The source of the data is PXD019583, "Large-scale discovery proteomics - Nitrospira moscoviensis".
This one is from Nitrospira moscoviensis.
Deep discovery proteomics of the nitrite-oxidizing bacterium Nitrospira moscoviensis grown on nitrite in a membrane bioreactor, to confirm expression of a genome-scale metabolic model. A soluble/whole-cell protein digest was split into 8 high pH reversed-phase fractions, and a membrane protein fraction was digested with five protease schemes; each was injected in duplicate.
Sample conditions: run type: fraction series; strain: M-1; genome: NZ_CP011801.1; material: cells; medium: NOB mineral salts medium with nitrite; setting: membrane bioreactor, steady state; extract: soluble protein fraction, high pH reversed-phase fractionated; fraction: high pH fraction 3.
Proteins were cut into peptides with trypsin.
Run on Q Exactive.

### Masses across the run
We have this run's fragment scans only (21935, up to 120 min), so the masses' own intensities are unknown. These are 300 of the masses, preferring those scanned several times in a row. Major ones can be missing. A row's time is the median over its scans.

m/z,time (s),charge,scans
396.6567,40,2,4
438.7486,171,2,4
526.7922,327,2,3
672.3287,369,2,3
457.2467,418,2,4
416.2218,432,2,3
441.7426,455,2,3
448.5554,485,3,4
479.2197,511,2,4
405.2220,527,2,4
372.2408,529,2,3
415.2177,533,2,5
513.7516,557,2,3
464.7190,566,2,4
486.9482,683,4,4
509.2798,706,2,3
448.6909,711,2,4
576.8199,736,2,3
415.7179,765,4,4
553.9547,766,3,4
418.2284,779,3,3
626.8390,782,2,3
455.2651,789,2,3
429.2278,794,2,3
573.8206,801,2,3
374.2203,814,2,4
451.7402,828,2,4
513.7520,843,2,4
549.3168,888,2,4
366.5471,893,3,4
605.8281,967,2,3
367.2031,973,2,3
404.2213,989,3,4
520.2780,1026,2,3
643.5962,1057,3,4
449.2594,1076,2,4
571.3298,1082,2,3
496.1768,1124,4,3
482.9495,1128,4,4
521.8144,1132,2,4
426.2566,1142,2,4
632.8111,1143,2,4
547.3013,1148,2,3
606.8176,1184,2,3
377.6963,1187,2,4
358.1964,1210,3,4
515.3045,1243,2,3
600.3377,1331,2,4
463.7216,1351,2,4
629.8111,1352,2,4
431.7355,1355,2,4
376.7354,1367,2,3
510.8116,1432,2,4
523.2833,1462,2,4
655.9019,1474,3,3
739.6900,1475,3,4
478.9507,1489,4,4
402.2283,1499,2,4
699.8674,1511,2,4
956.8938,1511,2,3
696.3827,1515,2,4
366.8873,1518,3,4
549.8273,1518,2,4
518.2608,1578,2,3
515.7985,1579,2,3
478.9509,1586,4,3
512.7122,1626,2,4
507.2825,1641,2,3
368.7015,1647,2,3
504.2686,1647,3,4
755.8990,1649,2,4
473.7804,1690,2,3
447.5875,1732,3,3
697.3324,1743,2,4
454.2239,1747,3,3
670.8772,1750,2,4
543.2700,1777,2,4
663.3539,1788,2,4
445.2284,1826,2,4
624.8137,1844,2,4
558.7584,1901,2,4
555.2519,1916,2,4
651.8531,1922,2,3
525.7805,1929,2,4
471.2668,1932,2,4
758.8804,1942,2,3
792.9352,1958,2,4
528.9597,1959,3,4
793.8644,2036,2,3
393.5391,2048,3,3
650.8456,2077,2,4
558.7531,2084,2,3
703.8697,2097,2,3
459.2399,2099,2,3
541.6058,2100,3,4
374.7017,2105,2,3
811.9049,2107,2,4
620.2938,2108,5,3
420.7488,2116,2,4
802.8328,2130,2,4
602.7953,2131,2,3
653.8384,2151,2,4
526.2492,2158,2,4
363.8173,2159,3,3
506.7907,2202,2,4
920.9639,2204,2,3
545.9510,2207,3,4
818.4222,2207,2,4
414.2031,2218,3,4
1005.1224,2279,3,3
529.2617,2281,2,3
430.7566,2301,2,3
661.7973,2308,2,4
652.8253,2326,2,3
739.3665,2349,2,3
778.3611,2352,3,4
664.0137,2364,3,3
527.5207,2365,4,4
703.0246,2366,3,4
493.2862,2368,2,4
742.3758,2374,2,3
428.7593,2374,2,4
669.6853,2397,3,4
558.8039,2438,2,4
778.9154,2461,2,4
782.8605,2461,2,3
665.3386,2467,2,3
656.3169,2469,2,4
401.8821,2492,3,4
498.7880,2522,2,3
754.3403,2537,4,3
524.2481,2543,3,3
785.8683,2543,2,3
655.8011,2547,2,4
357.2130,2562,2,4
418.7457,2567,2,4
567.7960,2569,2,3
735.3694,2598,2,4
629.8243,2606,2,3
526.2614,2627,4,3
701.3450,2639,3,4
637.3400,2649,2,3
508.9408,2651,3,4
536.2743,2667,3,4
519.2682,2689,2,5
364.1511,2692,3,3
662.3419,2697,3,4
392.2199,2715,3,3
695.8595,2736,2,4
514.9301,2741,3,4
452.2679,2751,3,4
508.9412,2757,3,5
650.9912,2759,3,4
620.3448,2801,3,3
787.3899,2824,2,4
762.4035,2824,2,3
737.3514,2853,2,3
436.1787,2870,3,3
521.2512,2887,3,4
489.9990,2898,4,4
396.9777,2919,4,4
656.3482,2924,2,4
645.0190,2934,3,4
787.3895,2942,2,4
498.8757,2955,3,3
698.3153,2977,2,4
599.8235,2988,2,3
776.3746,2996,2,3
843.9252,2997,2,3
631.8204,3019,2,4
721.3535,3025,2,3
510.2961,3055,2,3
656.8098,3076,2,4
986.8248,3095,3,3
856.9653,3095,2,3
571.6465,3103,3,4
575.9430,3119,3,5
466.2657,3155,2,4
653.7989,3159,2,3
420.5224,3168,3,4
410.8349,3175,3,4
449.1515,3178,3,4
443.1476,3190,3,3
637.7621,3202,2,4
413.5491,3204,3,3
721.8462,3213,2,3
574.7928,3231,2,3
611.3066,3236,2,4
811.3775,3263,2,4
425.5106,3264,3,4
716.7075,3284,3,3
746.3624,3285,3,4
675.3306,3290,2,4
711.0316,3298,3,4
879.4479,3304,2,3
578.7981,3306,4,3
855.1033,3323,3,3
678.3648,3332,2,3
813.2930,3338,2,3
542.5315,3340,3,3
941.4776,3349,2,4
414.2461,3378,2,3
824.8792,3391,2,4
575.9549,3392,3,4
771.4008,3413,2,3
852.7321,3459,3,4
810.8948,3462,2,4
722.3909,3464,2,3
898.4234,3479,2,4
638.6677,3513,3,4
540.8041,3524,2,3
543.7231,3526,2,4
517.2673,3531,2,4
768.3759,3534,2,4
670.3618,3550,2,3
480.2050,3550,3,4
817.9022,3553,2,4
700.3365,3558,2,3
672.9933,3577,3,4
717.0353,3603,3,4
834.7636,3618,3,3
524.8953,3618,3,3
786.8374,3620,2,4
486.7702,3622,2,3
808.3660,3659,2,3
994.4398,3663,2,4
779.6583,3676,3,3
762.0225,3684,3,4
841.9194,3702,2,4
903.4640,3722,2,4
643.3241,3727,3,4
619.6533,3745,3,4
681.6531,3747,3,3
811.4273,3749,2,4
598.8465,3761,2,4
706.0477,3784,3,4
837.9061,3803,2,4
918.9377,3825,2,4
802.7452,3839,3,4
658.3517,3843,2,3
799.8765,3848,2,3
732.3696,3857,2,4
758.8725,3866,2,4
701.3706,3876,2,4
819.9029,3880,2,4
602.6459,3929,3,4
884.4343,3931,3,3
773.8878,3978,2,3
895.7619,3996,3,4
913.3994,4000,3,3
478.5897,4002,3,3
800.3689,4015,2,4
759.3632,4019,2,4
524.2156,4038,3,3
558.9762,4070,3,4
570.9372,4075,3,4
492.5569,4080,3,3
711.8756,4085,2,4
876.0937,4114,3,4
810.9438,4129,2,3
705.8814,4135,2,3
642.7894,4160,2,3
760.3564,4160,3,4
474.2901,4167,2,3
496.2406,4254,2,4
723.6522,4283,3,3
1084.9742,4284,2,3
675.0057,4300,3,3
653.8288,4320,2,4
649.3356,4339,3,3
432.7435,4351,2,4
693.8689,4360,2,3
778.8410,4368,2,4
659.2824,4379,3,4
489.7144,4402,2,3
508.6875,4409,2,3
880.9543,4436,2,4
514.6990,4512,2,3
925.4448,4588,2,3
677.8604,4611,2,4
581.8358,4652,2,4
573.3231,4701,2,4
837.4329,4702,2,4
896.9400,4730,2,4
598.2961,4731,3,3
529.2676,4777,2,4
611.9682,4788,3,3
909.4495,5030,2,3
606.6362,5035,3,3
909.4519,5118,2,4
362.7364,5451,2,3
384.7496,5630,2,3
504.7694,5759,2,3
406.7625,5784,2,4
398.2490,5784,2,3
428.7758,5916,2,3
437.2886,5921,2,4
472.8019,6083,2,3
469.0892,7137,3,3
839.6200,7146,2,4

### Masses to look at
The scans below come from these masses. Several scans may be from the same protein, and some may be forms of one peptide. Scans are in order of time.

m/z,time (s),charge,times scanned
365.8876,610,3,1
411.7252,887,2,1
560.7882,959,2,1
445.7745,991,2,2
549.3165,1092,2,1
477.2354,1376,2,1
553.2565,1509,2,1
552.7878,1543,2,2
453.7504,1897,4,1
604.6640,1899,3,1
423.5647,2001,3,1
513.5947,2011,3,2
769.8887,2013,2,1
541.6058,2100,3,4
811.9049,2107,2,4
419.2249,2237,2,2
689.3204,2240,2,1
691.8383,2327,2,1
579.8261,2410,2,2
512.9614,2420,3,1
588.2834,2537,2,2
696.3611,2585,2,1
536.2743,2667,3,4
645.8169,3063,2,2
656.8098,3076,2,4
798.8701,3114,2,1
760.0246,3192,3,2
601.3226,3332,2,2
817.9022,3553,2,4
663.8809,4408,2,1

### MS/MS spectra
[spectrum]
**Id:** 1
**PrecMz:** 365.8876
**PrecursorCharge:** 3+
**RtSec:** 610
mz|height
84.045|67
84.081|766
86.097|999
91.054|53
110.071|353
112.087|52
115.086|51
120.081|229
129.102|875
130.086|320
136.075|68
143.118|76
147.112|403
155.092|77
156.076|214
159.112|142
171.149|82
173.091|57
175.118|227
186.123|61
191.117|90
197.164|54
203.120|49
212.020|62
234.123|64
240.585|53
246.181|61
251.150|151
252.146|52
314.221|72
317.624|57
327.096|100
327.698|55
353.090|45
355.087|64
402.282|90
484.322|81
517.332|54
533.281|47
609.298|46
Peak annotations:
147.112: y1
246.181: y2
159.112: y3++
517.332: y5
327.698: y6++
129.102: y1-H2O
130.086: y1-NH3
84.045: immonium E-H2O
84.081: immonium K-NH3
86.097: immonium L/I
110.071: immonium H
Top hit: LKAEHSLAVK
Confidence: very strong
Lower-ranked matches: none

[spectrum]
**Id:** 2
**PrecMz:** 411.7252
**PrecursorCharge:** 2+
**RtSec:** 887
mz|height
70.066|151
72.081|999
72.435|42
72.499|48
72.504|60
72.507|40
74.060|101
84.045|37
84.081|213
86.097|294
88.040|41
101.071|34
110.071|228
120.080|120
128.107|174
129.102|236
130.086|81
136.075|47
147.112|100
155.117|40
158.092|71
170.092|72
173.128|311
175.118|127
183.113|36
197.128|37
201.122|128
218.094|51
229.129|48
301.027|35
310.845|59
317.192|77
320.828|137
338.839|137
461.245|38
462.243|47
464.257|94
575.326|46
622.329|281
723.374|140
Peak annotations:
175.118: y1
317.192: y3
464.257: y4
622.329: y6
723.374: y7
201.122: b2
158.092: y1-NH3
229.129: y2-NH3
183.113: b2-H2O
173.128: a2
72.081: immonium V
74.060: immonium T
120.080: immonium F
Top hit: VTGTFAAR
Confidence: very strong
Lower-ranked matches: none

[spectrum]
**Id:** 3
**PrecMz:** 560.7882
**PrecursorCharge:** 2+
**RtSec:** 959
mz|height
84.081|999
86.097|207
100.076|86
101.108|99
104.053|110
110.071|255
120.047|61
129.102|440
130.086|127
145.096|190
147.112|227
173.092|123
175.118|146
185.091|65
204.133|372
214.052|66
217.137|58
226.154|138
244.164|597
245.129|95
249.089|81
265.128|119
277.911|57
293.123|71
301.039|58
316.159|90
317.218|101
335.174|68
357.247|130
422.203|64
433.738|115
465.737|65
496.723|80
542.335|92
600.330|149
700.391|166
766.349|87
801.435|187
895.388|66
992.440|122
Peak annotations:
147.112: y1
244.164: y2
357.247: y3
542.335: y5
700.391: y7
801.435: y8
173.092: b2
129.102: y1-H2O
130.086: y1-NH3
226.154: y2-H2O
465.737: y9-H2O++
145.096: a2
84.081: immonium K-NH3
86.097: immonium L/I
101.108: immonium K
104.053: immonium M
Top hit: ATM(+15.99)TGTGQLPK
Confidence: strong
Lower-ranked matches: none

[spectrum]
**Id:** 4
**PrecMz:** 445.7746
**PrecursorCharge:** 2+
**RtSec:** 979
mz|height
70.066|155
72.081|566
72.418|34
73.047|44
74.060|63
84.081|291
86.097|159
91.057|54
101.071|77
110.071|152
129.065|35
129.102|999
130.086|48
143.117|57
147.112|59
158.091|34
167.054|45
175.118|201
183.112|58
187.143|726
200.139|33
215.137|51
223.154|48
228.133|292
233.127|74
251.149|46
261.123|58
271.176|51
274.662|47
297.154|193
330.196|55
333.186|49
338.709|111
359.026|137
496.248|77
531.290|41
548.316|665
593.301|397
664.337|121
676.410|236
Peak annotations:
175.118: y1
548.316: y4
274.662: y4++
676.410: y5
338.709: y5++
215.137: b2
158.091: y1-NH3
271.176: y2-NH3
531.290: y4-NH3
330.196: y5-NH3++
74.060: a1
187.143: a2
70.066: immonium P
84.081: immonium K-NH3
86.097: immonium L/I
Top hit: TIKPYLR
Confidence: moderate
Lower-ranked matches: none

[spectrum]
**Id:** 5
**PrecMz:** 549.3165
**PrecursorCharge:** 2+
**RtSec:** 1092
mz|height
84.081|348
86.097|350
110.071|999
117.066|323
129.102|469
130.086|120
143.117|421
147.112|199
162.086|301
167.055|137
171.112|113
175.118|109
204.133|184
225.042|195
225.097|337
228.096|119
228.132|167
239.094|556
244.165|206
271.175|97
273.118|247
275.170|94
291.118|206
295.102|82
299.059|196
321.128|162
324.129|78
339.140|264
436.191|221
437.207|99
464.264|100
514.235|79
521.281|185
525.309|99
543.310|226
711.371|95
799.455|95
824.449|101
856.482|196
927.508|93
Peak annotations:
147.112: y1
204.133: y2
543.310: y5
799.455: y8
927.508: y10
464.264: y10++
171.112: b2
228.132: b3
129.102: y1-H2O
130.086: y1-NH3
143.117: a2
84.081: immonium K-NH3
86.097: immonium L/I
Top hit: GLGAGAKPEIGK
Confidence: very strong
Lower-ranked matches: none

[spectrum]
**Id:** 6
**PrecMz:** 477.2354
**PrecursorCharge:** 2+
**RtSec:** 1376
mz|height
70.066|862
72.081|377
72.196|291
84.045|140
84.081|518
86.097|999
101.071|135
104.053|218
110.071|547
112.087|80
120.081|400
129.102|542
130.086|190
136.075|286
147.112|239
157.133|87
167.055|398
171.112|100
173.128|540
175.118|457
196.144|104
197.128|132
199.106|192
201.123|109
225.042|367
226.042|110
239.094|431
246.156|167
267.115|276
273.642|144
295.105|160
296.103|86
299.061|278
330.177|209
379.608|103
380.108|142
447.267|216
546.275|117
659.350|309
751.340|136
Peak annotations:
175.118: y1
546.275: y4
273.642: y4++
659.350: y5
330.177: y5++
295.105: b2
267.115: a2
86.097: immonium L/I
104.053: immonium M
110.071: immonium H
112.087: immonium R-NH3
136.075: immonium Y
Top hit: MYIHAYR
Confidence: strong
Lower-ranked matches: none

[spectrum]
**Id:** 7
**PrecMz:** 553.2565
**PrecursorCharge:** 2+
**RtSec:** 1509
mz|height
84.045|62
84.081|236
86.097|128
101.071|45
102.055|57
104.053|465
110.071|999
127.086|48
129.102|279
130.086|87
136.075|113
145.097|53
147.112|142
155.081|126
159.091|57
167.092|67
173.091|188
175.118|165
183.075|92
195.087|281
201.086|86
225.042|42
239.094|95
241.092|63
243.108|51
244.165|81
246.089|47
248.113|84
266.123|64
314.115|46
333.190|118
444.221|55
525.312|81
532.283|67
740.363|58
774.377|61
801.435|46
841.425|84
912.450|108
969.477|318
Peak annotations:
147.112: y1
333.190: y2
532.283: y4
774.377: y6
201.086: b2
129.102: y1-H2O
130.086: y1-NH3
444.221: y3-NH3
183.075: b2-H2O
314.115: b3-H2O
102.055: a1
173.091: a2
84.045: immonium E-H2O
84.081: immonium K-NH3
101.071: immonium Q
104.053: immonium M
159.091: immonium W
Top hit: EAMNQAQWK
Confidence: very strong
Lower-ranked matches: none

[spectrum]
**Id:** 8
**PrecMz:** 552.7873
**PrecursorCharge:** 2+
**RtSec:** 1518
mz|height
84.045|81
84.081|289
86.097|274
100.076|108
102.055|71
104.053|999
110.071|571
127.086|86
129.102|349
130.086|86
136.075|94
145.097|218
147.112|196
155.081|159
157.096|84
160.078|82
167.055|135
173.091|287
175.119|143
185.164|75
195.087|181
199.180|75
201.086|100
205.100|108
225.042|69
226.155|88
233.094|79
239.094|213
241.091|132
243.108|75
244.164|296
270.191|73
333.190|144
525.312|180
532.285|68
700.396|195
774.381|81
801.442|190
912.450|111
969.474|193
Relative to scan 3, this peptide measures about 16.00 Da lighter. Shared peaks include that scan's b2, y1, y2, y7 and y8.
Peak annotations:
147.112: y1
244.164: y2
700.396: y7
801.442: y8
173.091: b2
129.102: y1-H2O
130.086: y1-NH3
226.155: y2-H2O
155.081: b2-H2O
145.097: a2
205.100: int. TM-CO
233.094: int. TM
84.045: immonium Q-NH3
84.081: immonium K-NH3
86.097: immonium L/I
104.053: immonium M
Top hit: ATMTGTGQLPK
Confidence: very strong
Lower-ranked matches: none

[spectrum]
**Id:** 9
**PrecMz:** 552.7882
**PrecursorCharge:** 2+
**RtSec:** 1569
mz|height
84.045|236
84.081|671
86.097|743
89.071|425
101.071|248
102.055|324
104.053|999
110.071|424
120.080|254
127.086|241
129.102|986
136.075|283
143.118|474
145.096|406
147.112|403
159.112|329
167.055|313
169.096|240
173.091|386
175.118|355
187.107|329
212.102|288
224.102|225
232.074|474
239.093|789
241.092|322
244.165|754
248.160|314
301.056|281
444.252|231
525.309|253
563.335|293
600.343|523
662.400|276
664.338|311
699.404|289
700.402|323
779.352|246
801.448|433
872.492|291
Same precursor as scan 8. Shared peaks include that scan's b2, y1, y2, y7 and y8.
Peak annotations:
147.112: y1
244.165: y2
700.402: y7
801.448: y8
173.091: b2
129.102: y1-H2O
525.309: y5-NH3
145.096: a2
84.045: immonium Q-NH3
84.081: immonium K-NH3
86.097: immonium L/I
101.071: immonium Q
104.053: immonium M
Top hit: ATMTGTGQLPK
Confidence: very strong
Lower-ranked matches: none

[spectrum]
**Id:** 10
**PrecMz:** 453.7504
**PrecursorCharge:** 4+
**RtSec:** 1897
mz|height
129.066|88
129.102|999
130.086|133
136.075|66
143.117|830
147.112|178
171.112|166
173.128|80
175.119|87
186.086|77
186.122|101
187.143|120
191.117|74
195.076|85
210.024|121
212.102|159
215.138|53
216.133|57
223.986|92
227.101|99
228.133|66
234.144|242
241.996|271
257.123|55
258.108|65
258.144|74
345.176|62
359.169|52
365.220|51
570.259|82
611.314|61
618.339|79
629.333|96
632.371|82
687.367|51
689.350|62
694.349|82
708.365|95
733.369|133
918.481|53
Against scan 5, this peptide measures about 714.35 Da heavier. Recurring here: that scan's b2, b3 and y1. Moved by the same mass: that scan's y2 to 918.481 (y9 here).
Peak annotations:
147.112: y1
234.144: y2
618.339: y6
733.369: y7
918.481: y9
629.333: y12++
171.112: b2
228.133: b3
129.102: y1-H2O
130.086: y1-NH3
216.133: y2-H2O
345.176: y3-H2O
143.117: a2
186.086: int. GAG
257.123: int. GAGA
258.108: int. DAA
Top hit: GLGAGAKPEIGKDAALESK
Confidence: strong
Lower-ranked matches: none

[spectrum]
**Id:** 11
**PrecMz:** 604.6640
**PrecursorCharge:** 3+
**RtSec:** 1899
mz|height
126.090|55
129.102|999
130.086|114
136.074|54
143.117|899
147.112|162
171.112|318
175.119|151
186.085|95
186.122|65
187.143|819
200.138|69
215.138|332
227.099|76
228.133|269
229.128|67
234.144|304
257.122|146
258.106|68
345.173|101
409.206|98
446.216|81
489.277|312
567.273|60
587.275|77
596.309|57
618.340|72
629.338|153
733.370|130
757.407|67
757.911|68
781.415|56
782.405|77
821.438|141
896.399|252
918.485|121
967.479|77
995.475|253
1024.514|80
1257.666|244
The same neutral mass as scan 10, at another charge and at about the same time. The peaks in common include that scan's b2, b3, y1, y2, y6, y7, y9 and y12++.
Peak annotations:
147.112: y1
234.144: y2
618.340: y6
733.370: y7
918.485: y9
1257.666: y12
629.338: y12++
757.407: y15++
821.438: y17++
171.112: b2
228.133: b3
781.415: b9
129.102: y1-H2O
130.086: y1-NH3
345.173: y3-H2O
143.117: a2
200.138: a3
186.085: int. GAG
186.122: int. GK
227.099: int. PE
257.122: int. GAGA
258.106: int. DAA
757.911: y15++ M+1
Top hit: GLGAGAKPEIGKDAALESK
Confidence: very strong
Lower-ranked matches: none

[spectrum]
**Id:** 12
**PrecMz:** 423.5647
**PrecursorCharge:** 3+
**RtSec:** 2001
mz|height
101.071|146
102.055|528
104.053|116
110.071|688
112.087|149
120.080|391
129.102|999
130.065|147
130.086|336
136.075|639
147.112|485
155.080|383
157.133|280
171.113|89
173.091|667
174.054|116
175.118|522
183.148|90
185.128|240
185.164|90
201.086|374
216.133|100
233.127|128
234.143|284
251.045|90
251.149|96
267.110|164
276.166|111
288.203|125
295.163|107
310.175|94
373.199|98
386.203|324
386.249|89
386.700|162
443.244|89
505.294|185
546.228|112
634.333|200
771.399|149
Peak annotations:
147.112: y1
234.143: y2
505.294: y5
634.333: y6
771.399: y7
386.203: y7++
201.086: b2
129.102: y1-H2O
130.086: y1-NH3
216.133: y2-H2O
173.091: a2
102.055: immonium E
110.071: immonium H
Top hit: AEALLHETGLSK
Confidence: very strong
Lower-ranked matches: none

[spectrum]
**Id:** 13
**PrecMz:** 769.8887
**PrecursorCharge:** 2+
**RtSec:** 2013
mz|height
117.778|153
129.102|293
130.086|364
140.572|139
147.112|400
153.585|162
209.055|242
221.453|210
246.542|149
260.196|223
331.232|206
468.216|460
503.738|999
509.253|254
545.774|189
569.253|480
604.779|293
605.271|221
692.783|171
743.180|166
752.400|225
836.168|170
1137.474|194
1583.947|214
Peak annotations:
147.112: y1
260.196: y2
331.232: y3
509.253: b4
468.216: b8++
503.738: b9++
569.253: b10++
604.779: b11++
129.102: y1-H2O
130.086: y1-NH3
Top hit: RSHQPAEEAMAALK
Confidence: very strong
Lower-ranked matches: none

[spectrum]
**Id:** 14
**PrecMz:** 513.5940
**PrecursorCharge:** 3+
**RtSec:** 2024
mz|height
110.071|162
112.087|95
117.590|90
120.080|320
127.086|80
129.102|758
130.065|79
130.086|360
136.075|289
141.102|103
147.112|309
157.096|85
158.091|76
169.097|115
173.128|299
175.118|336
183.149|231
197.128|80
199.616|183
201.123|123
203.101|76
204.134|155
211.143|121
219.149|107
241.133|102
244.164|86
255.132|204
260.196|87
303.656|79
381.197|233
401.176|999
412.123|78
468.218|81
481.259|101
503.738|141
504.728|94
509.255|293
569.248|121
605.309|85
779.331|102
Same neutral mass as scan 13, in a different charge state and at about the same time. The peaks in common include scan 13's b4, b8++, b9++, b10++, y1 and y2.
Peak annotations:
147.112: y1
260.196: y2
381.197: b3
509.255: b4
255.132: b4++
303.656: b5++
468.218: b8++
503.738: b9++
569.248: b10++
129.102: y1-H2O
130.086: y1-NH3
481.259: a4
110.071: immonium H
112.087: immonium R-NH3
Top hit: RSHQPAEEAMAALK
Confidence: very strong
Lower-ranked matches: none

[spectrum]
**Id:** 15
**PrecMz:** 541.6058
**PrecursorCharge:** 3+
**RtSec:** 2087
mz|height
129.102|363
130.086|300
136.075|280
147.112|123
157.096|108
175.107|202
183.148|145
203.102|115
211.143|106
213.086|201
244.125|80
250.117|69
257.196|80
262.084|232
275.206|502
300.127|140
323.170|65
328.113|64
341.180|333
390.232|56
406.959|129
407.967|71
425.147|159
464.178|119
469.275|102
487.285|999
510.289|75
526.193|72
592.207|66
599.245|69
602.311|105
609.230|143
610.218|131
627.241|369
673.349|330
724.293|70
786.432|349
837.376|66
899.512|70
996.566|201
Peak annotations:
147.112: y1
275.206: y2
390.232: y3
487.285: y4
602.311: y5
673.349: y6
786.432: y7
899.512: y8
996.566: y9
203.102: b2
464.178: b4
627.241: b5
724.293: b6
837.376: b7
129.102: y1-H2O
130.086: y1-NH3
257.196: y2-H2O
469.275: y4-H2O
609.230: b5-H2O
610.218: b5-NH3
175.107: a2
599.245: a5
183.148: int. PI-CO
211.143: int. PI
213.086: int. DP
262.084: int. M(+15.99)N
328.113: int. DPD
341.180: int. PDK
425.147: int. M(+15.99)NY
510.289: int. PIIAD
526.193: int. TM(+15.99)NY
136.075: immonium Y
Top hit: TTM(+15.99)NYPIIADPDKK
Confidence: very strong
Lower-ranked matches: none

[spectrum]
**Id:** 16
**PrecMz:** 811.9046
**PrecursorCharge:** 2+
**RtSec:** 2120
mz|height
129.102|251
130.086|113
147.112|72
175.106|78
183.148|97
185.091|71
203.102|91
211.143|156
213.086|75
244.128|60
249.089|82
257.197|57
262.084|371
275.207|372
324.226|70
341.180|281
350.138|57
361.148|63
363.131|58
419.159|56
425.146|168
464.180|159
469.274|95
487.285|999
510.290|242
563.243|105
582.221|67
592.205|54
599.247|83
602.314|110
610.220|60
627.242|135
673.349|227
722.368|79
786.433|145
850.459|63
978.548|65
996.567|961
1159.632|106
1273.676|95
The same neutral mass as scan 15, at another charge. Recurring here: that scan's b5, y1, y2, y4, y5, y6, y7 and y9.
Peak annotations:
147.112: y1
275.207: y2
487.285: y4
602.314: y5
673.349: y6
786.433: y7
996.567: y9
1159.632: y10
1273.676: y11
203.102: b2
350.138: b3
464.180: b4
627.242: b5
129.102: y1-H2O
130.086: y1-NH3
257.197: y2-H2O
469.274: y4-H2O
185.091: b2-H2O
563.243: b5-CH4SO
610.220: b5-NH3
175.106: a2
599.247: a5
183.148: int. PI-CO
211.143: int. PI
213.086: int. DP
244.128: int. DK
249.089: int. TM(+15.99)
262.084: int. M(+15.99)N
324.226: int. PII
341.180: int. PDK
363.131: int. TM(+15.99)N
425.146: int. M(+15.99)NY
510.290: int. PIIAD
Top hit: TTM(+15.99)NYPIIADPDKK
Confidence: very strong
Lower-ranked matches: none

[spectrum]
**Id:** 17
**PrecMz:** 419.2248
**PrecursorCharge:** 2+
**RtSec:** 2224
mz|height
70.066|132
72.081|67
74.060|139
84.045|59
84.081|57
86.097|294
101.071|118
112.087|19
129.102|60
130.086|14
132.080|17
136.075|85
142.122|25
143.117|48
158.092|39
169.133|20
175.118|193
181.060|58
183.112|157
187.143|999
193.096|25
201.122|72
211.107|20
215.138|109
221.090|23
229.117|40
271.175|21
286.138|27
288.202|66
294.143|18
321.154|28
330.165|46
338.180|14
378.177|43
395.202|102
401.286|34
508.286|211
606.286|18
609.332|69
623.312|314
Peak annotations:
175.118: y1
338.180: y2
395.202: y3
508.286: y4
623.312: y5
215.138: b2
330.165: b3
158.092: y1-NH3
321.154: y2-NH3
378.177: y3-NH3
606.286: y5-NH3
74.060: a1
187.143: a2
193.096: int. GY-CO
201.122: int. LD-CO
221.090: int. GY
229.117: int. LD
286.138: int. DLG
86.097: immonium L/I
112.087: immonium R-NH3
136.075: immonium Y
Top hit: TLDLGYR
Confidence: very strong
Lower-ranked matches: none

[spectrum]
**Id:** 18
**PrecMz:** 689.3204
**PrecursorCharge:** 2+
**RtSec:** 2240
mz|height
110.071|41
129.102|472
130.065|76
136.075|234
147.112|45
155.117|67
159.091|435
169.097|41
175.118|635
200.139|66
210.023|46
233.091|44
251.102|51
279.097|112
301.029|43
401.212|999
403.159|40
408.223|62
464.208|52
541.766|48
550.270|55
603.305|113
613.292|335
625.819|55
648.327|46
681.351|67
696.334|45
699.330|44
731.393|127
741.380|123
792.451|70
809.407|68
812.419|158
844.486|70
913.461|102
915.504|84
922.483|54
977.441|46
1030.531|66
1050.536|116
Peak annotations:
175.118: y1
401.212: y3
613.292: y5
741.380: y6
812.419: y7
913.461: y8
550.270: y9++
279.097: b2
977.441: b8
541.766: y9-NH3++
251.102: a2
200.139: int. AK
403.159: int. DWT
136.075: immonium Y
159.091: immonium W
Top hit: YDWTAKPDPER
Confidence: very strong
Lower-ranked matches: none
Likely also present: KGYDALKAELDR (2+), giving b4 464.208, y5 603.305, b6 648.327, y7 844.486

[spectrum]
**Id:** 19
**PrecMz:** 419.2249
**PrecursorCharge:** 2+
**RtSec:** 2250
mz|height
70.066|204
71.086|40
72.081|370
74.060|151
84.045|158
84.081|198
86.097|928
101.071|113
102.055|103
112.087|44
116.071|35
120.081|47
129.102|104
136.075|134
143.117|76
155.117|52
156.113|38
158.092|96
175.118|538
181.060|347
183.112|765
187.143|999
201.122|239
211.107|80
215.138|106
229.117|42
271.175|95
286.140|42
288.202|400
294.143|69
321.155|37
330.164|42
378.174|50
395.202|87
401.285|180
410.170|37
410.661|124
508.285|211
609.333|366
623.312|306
Same precursor as scan 17 and at about the same time. Recurring here: that scan's b2, b3, y1, y3, y4 and y5.
Peak annotations:
175.118: y1
395.202: y3
508.285: y4
623.312: y5
215.138: b2
330.164: b3
158.092: y1-NH3
321.155: y2-NH3
378.174: y3-NH3
74.060: a1
187.143: a2
201.122: int. LD-CO
229.117: int. LD
286.140: int. DLG
86.097: immonium L/I
112.087: immonium R-NH3
136.075: immonium Y
Top hit: TLDLGYR
Confidence: strong
Lower-ranked matches: none

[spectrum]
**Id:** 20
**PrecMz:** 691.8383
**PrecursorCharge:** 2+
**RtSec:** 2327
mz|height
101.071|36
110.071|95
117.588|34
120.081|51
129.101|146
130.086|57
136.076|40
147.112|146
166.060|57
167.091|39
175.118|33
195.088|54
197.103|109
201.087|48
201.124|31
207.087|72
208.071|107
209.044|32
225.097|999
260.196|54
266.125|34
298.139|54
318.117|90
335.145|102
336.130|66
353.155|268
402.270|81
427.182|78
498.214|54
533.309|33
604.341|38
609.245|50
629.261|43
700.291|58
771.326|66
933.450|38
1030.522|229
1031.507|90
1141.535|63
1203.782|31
Relative to scan 14, the neutral mass is about 156.10 Da lighter. Shared peaks include scan 14's y1 and y2. Shifted by that mass: that scan's b3 to 225.097 (b2 here), b4 to 353.155 (b3 here).
Peak annotations:
147.112: y1
260.196: y2
402.270: y4
533.309: y5
604.341: y6
1030.522: y10
225.097: b2
353.155: b3
129.101: y1-H2O
130.086: y1-NH3
207.087: b2-H2O
335.145: b3-H2O
336.130: b3-NH3
197.103: a2
201.087: int. AE
266.125: int. HQ
298.139: int. PAE
427.182: int. PAEE
498.214: int. PAEEA
629.261: int. PAEEAM
101.071: immonium Q
110.071: immonium H
Top hit: SHQPAEEAMAALK
Confidence: very strong
Lower-ranked matches: none

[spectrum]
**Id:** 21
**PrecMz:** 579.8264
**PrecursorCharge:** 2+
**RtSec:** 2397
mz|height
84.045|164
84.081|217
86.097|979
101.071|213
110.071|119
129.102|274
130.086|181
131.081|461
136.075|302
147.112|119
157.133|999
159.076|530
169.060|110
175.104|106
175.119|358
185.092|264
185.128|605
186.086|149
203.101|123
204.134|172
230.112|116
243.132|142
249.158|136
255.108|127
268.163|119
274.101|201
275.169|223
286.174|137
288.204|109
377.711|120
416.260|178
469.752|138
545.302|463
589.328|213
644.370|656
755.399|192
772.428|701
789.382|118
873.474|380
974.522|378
Peak annotations:
175.119: y1
288.204: y2
416.260: y3
545.302: y4
644.370: y5
772.428: y6
873.474: y7
974.522: y8
185.128: b2
286.174: b3
755.399: y6-NH3
377.711: y6-H2O++
268.163: b3-H2O
157.133: a2
185.092: int. TT-H2O
203.101: int. TT
230.112: int. TQ
84.045: immonium E-H2O
86.097: immonium L/I
101.071: immonium Q
Top hit: ALTTQVEQLR
Confidence: very strong
Lower-ranked matches: none

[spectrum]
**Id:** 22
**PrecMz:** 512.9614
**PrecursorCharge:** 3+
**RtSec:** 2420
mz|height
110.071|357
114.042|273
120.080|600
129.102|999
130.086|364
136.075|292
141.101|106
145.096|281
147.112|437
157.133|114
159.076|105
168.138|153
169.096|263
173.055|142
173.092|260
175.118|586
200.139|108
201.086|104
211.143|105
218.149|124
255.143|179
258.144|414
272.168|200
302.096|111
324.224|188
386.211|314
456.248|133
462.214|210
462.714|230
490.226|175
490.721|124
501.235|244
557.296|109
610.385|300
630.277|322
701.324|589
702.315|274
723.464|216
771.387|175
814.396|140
Peak annotations:
175.118: y1
272.168: y2
386.211: y3
501.235: y4
630.277: y5
814.396: y7
173.092: b2
610.385: b6
723.464: b7
255.143: y2-NH3
145.096: a2
324.224: int. PIL
Top hit: TAVKPILLAEDNPR
Confidence: very strong
Lower-ranked matches: none

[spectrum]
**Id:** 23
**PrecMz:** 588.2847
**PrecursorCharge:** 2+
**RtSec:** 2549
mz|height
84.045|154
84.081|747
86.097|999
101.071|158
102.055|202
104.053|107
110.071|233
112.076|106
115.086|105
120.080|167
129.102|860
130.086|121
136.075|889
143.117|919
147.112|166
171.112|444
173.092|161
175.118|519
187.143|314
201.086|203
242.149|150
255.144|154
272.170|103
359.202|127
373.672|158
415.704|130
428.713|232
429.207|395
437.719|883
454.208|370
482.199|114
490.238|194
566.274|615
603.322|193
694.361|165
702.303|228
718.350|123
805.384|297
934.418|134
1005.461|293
Peak annotations:
175.118: y1
272.170: y2
359.202: y3
490.238: y4
603.322: y5
718.350: y6
805.384: y7
934.418: y8
1005.461: y9
171.112: b2
242.149: b3
255.144: y2-NH3
143.117: a2
84.045: immonium E-H2O
86.097: immonium L/I
102.055: immonium E
104.053: immonium M
Top hit: GIAESDIMSPR
Confidence: very strong
Lower-ranked matches: none

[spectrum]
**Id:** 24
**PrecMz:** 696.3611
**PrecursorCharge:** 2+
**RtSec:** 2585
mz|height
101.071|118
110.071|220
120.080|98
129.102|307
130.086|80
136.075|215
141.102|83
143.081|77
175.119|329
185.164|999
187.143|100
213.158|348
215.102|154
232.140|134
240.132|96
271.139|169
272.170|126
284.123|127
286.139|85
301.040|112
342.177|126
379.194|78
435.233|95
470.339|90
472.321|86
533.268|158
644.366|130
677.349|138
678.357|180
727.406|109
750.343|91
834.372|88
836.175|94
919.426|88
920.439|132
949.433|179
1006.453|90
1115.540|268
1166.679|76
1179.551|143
Peak annotations:
175.119: y1
472.321: y4
644.366: y6
920.439: y8
1179.551: y11
213.158: b2
727.406: y7-CH4SO
185.164: a2
Top hit: IVGTTEM(+15.99)GDAILR
Confidence: strong
Lower-ranked matches: none

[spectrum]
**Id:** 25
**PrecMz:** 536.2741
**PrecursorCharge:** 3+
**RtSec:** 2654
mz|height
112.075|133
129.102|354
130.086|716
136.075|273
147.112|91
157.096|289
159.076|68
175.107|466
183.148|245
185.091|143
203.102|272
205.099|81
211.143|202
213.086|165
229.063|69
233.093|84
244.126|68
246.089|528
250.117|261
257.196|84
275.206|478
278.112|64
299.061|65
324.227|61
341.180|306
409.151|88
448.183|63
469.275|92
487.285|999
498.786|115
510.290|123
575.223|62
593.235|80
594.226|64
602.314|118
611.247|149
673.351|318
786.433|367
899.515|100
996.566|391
Compared with scan 16, the neutral mass is about 15.99 Da lighter. Recurring here: scan 16's b2, y1, y2, y4, y5, y6, y7 and y9. Shifted by that mass: that scan's b4 to 448.183, b5 to 611.247.
Peak annotations:
147.112: y1
275.206: y2
487.285: y4
602.314: y5
673.351: y6
786.433: y7
899.515: y8
996.566: y9
498.786: y9++
203.102: b2
448.183: b4
611.247: b5
129.102: y1-H2O
130.086: y1-NH3
257.196: y2-H2O
469.275: y4-H2O
185.091: b2-H2O
593.235: b5-H2O
594.226: b5-NH3
175.107: a2
183.148: int. PI-CO
205.099: int. TM-CO
211.143: int. PI
213.086: int. DP
233.093: int. TM
244.126: int. DK
246.089: int. MN
250.117: int. NY-CO
278.112: int. NY
324.227: int. PII
341.180: int. PDK
409.151: int. MNY
510.290: int. PIIAD
136.075: immonium Y
Top hit: TTMNYPIIADPDKK
Confidence: very strong
Lower-ranked matches: none

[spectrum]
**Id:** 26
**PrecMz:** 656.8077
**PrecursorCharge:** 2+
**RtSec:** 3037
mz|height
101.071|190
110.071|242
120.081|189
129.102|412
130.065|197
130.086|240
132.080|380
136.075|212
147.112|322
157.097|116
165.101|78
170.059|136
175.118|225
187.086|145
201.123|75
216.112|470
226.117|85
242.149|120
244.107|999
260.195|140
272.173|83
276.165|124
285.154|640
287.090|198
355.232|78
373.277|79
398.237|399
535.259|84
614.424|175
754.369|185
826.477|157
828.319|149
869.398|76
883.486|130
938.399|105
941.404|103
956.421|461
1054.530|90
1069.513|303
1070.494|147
Peak annotations:
147.112: y1
754.369: y6
869.398: y7
956.421: y8
1069.513: y9
535.259: y9++
244.107: b2
129.102: y1-H2O
130.086: y1-NH3
216.112: a2
101.071: immonium Q
Top hit: GWISDINETQK with a sodium ion in place of a proton (+21.982 Da) (unlocalised)
Confidence: strong
Lower-ranked matches: none

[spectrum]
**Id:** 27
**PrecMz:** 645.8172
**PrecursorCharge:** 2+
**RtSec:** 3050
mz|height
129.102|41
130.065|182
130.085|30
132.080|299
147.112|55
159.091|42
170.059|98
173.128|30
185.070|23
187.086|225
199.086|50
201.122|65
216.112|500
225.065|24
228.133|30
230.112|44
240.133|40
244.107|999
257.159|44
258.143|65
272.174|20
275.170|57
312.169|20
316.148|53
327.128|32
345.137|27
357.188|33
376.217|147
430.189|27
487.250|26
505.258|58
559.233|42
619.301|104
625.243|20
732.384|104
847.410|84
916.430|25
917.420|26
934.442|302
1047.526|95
Against scan 26, the neutral mass is about 21.98 Da lighter. Shared peaks include that scan's b2 and y1. Shifted by that mass: that scan's y6 to 732.384, y7 to 847.410, y8 to 934.442, y9 to 1047.526.
Peak annotations:
147.112: y1
275.170: y2
376.217: y3
505.258: y4
619.301: y5
732.384: y6
847.410: y7
934.442: y8
1047.526: y9
244.107: b2
357.188: b3
129.102: y1-H2O
130.085: y1-NH3
257.159: y2-H2O
258.143: y2-NH3
487.250: y4-H2O
916.430: y8-H2O
917.420: y8-NH3
216.112: a2
173.128: int. IS-CO
201.122: int. IS
228.133: int. IN
230.112: int. TQ
316.148: int. ISD
327.128: int. NET-H2O
345.137: int. NET
430.189: int. SDIN
159.091: immonium W
Top hit: GWISDINETQK
Confidence: very strong
Lower-ranked matches: none

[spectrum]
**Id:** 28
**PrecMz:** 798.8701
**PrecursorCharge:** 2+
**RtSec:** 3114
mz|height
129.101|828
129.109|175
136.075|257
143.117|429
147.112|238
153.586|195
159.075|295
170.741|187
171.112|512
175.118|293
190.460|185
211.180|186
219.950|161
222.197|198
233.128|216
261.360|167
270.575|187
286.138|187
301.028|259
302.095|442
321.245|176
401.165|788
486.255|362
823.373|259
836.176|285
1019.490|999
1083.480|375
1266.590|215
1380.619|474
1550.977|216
Peak annotations:
147.112: y1
823.373: y9
1083.480: y11
171.112: b2
286.138: b3
401.165: b4
129.101: y1-H2O
1019.490: y11-CH4SO
143.117: a2
302.095: int. ADD
136.075: immonium Y
Top hit: VADDIPYGGGAGM(+15.99)VMK
Confidence: weak
Lower-ranked matches: VADDIPYGGGAGMVM(+15.99)K - very weak
These differ only in where the modification sits.

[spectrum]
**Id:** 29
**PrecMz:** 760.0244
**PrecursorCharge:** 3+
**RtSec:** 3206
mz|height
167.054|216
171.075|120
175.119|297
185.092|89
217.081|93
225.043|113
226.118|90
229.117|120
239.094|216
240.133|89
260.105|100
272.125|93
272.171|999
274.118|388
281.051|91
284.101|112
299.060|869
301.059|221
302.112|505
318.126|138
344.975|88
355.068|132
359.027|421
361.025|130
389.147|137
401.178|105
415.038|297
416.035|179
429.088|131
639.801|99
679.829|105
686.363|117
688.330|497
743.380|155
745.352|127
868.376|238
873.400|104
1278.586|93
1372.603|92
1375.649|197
Peak annotations: none
Top hit: not identified

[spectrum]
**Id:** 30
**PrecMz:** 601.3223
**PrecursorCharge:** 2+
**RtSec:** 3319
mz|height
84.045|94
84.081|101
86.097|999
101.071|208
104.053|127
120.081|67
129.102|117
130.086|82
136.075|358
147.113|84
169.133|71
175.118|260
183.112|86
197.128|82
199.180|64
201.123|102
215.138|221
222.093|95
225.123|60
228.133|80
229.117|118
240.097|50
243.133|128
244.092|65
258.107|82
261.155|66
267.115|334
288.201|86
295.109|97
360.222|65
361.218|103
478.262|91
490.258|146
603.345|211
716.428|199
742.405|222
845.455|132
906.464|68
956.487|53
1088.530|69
Peak annotations:
175.118: y1
361.218: y3
490.258: y4
603.345: y5
716.428: y6
229.117: b2
478.262: y8-H2O++
201.123: a2
84.045: immonium E-H2O
86.097: immonium L/I
101.071: immonium Q
Top hit: LDQELLESVR
Confidence: very strong
Lower-ranked matches: none

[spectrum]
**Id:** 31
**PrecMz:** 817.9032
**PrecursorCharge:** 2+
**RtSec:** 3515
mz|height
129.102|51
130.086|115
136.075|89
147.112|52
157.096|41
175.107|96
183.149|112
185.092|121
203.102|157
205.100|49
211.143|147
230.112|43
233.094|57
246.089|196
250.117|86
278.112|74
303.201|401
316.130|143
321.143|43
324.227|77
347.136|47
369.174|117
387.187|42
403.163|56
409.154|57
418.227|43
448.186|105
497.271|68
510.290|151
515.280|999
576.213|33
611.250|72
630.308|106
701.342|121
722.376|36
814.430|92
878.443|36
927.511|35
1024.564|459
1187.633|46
Compared with scan 25, this peptide measures about 27.99 Da heavier. Shared peaks include scan 25's b2, b4, b5 and y1. Shifted by that mass: that scan's y2 to 303.201, y4 to 515.280, y5 to 630.308, y6 to 701.342, y7 to 814.430.
Peak annotations:
147.112: y1
303.201: y2
418.227: y3
515.280: y4
630.308: y5
701.342: y6
814.430: y7
927.511: y8
1024.564: y9
1187.633: y10
203.102: b2
448.186: b4
611.250: b5
129.102: y1-H2O
130.086: y1-NH3
497.271: y4-H2O
185.092: b2-H2O
316.130: b3-H2O
175.107: a2
183.149: int. PI-CO
205.100: int. TM-CO
211.143: int. PI
233.094: int. TM
246.089: int. MN
250.117: int. NY-CO
278.112: int. NY
324.227: int. PII
347.136: int. TMN
369.174: int. PDK(+27.99)
409.154: int. MNY
510.290: int. PIIAD
136.075: immonium Y
Top hit: TTMNYPIIADPDK(+27.99)K
Confidence: strong
Lower-ranked matches: none

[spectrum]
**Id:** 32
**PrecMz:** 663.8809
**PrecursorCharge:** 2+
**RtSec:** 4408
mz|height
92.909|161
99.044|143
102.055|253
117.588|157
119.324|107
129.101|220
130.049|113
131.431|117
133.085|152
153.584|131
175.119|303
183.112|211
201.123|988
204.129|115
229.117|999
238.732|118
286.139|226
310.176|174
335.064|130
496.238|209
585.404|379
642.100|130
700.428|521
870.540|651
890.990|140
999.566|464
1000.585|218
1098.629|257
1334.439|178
Peak annotations:
175.119: y1
585.404: y5
700.428: y6
870.540: y8
999.566: y9
1098.629: y10
229.117: b2
310.176: b3-H2O
496.238: b5-H2O
102.055: a1
201.123: a2
286.139: int. VEG
Top hit: EVVEGIDVLVVR
Confidence: very strong
Lower-ranked matches: none

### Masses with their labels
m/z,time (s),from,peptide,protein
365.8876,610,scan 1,LKAEHSLAVK,gmhA
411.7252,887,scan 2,VTGTFAAR,queF
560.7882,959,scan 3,ATM(+15.99)TGTGQLPK,serS
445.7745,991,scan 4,TIKPYLR (uncertain),"bcp3, if the peptide is right"
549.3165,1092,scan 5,GLGAGAKPEIGK,ftsZ
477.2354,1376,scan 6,MYIHAYR,queF
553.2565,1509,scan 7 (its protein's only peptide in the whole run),EAMNQAQWK,Fe2OG dioxygenase domain-containing protein (A0A0K2GGJ4) (rests on one peptide)
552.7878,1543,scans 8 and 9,ATMTGTGQLPK,serS
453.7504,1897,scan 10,GLGAGAKPEIGKDAALESK,ftsZ
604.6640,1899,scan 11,GLGAGAKPEIGKDAALESK,ftsZ
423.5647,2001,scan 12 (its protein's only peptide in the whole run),AEALLHETGLSK,Oxygen sensor histidine kinase NreB (A0A0K2GES5) (rests on one peptide)
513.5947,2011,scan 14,RSHQPAEEAMAALK,serS
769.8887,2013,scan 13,RSHQPAEEAMAALK,serS
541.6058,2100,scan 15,TTM(+15.99)NYPIIADPDKK,bcp3
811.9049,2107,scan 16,TTM(+15.99)NYPIIADPDKK,bcp3
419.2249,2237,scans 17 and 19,TLDLGYR,leuB
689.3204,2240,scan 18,YDWTAKPDPER,phnW
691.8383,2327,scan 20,SHQPAEEAMAALK,serS
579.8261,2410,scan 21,ALTTQVEQLR,serS
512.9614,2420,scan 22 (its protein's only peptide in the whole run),TAVKPILLAEDNPR,"Signal transduction response regulator, receiver domain (A0A0K2G6V8) (rests on one peptide)"
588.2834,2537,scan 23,GIAESDIMSPR,ppsA
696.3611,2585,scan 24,IVGTTEM(+15.99)GDAILR,leuB
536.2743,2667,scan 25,TTMNYPIIADPDKK,bcp3
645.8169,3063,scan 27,GWISDINETQK,bcp3
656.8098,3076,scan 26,"GWISDINETQK plus a sodium ion in place of a proton (+21.982 Da), site not determined",bcp3
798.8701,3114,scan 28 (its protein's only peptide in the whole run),VADDIPYGGGAGM(+15.99)VMK (site uncertain),trmD (rests on one peptide)
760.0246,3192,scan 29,unknown,-
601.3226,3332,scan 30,LDQELLESVR,gmhA
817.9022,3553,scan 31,TTMNYPIIADPDK(+27.99)K,bcp3
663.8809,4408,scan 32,EVVEGIDVLVVR,leuB

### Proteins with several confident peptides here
- Scans 1 and 30: 2 peptides of Phosphoheptose isomerase (gmhA, A0A088ND31). These scans cover residues 24-43 of its 229 residues.
- Scans 2 and 6: 2 peptides of NADPH-dependent 7-cyano-7-deazaguanine reductase (queF, A0A0K2G922). These scans cover residues 85-91 and 119-126 of its 138 residues.
- Scans 3, 8, 9, 13, 14, 20 and 21: 4 peptides of Serine--tRNA ligase (serS, A0A0K2GAW0). These scans cover residues 39-48, 63-76 and 202-212 of its 428 residues.
- Scans 5, 10 and 11: 2 peptides of Cell division protein FtsZ (ftsZ, A0A0K2G883). These scans cover residues 68-86 of its 399 residues.
- Scans 15, 16, 25, 26, 27 and 31: 2 peptides of Peroxiredoxin (bcp3, A0A0K2GCR5). These scans cover residues 79-103 of its 211 residues. Scan 4 may belong here too.
- Scans 17, 19, 24 and 32: 3 peptides of 3-isopropylmalate dehydrogenase (leuB, A0A0K2G8M7). These scans cover residues 123-134, 325-331 and 342-354 of its 357 residues.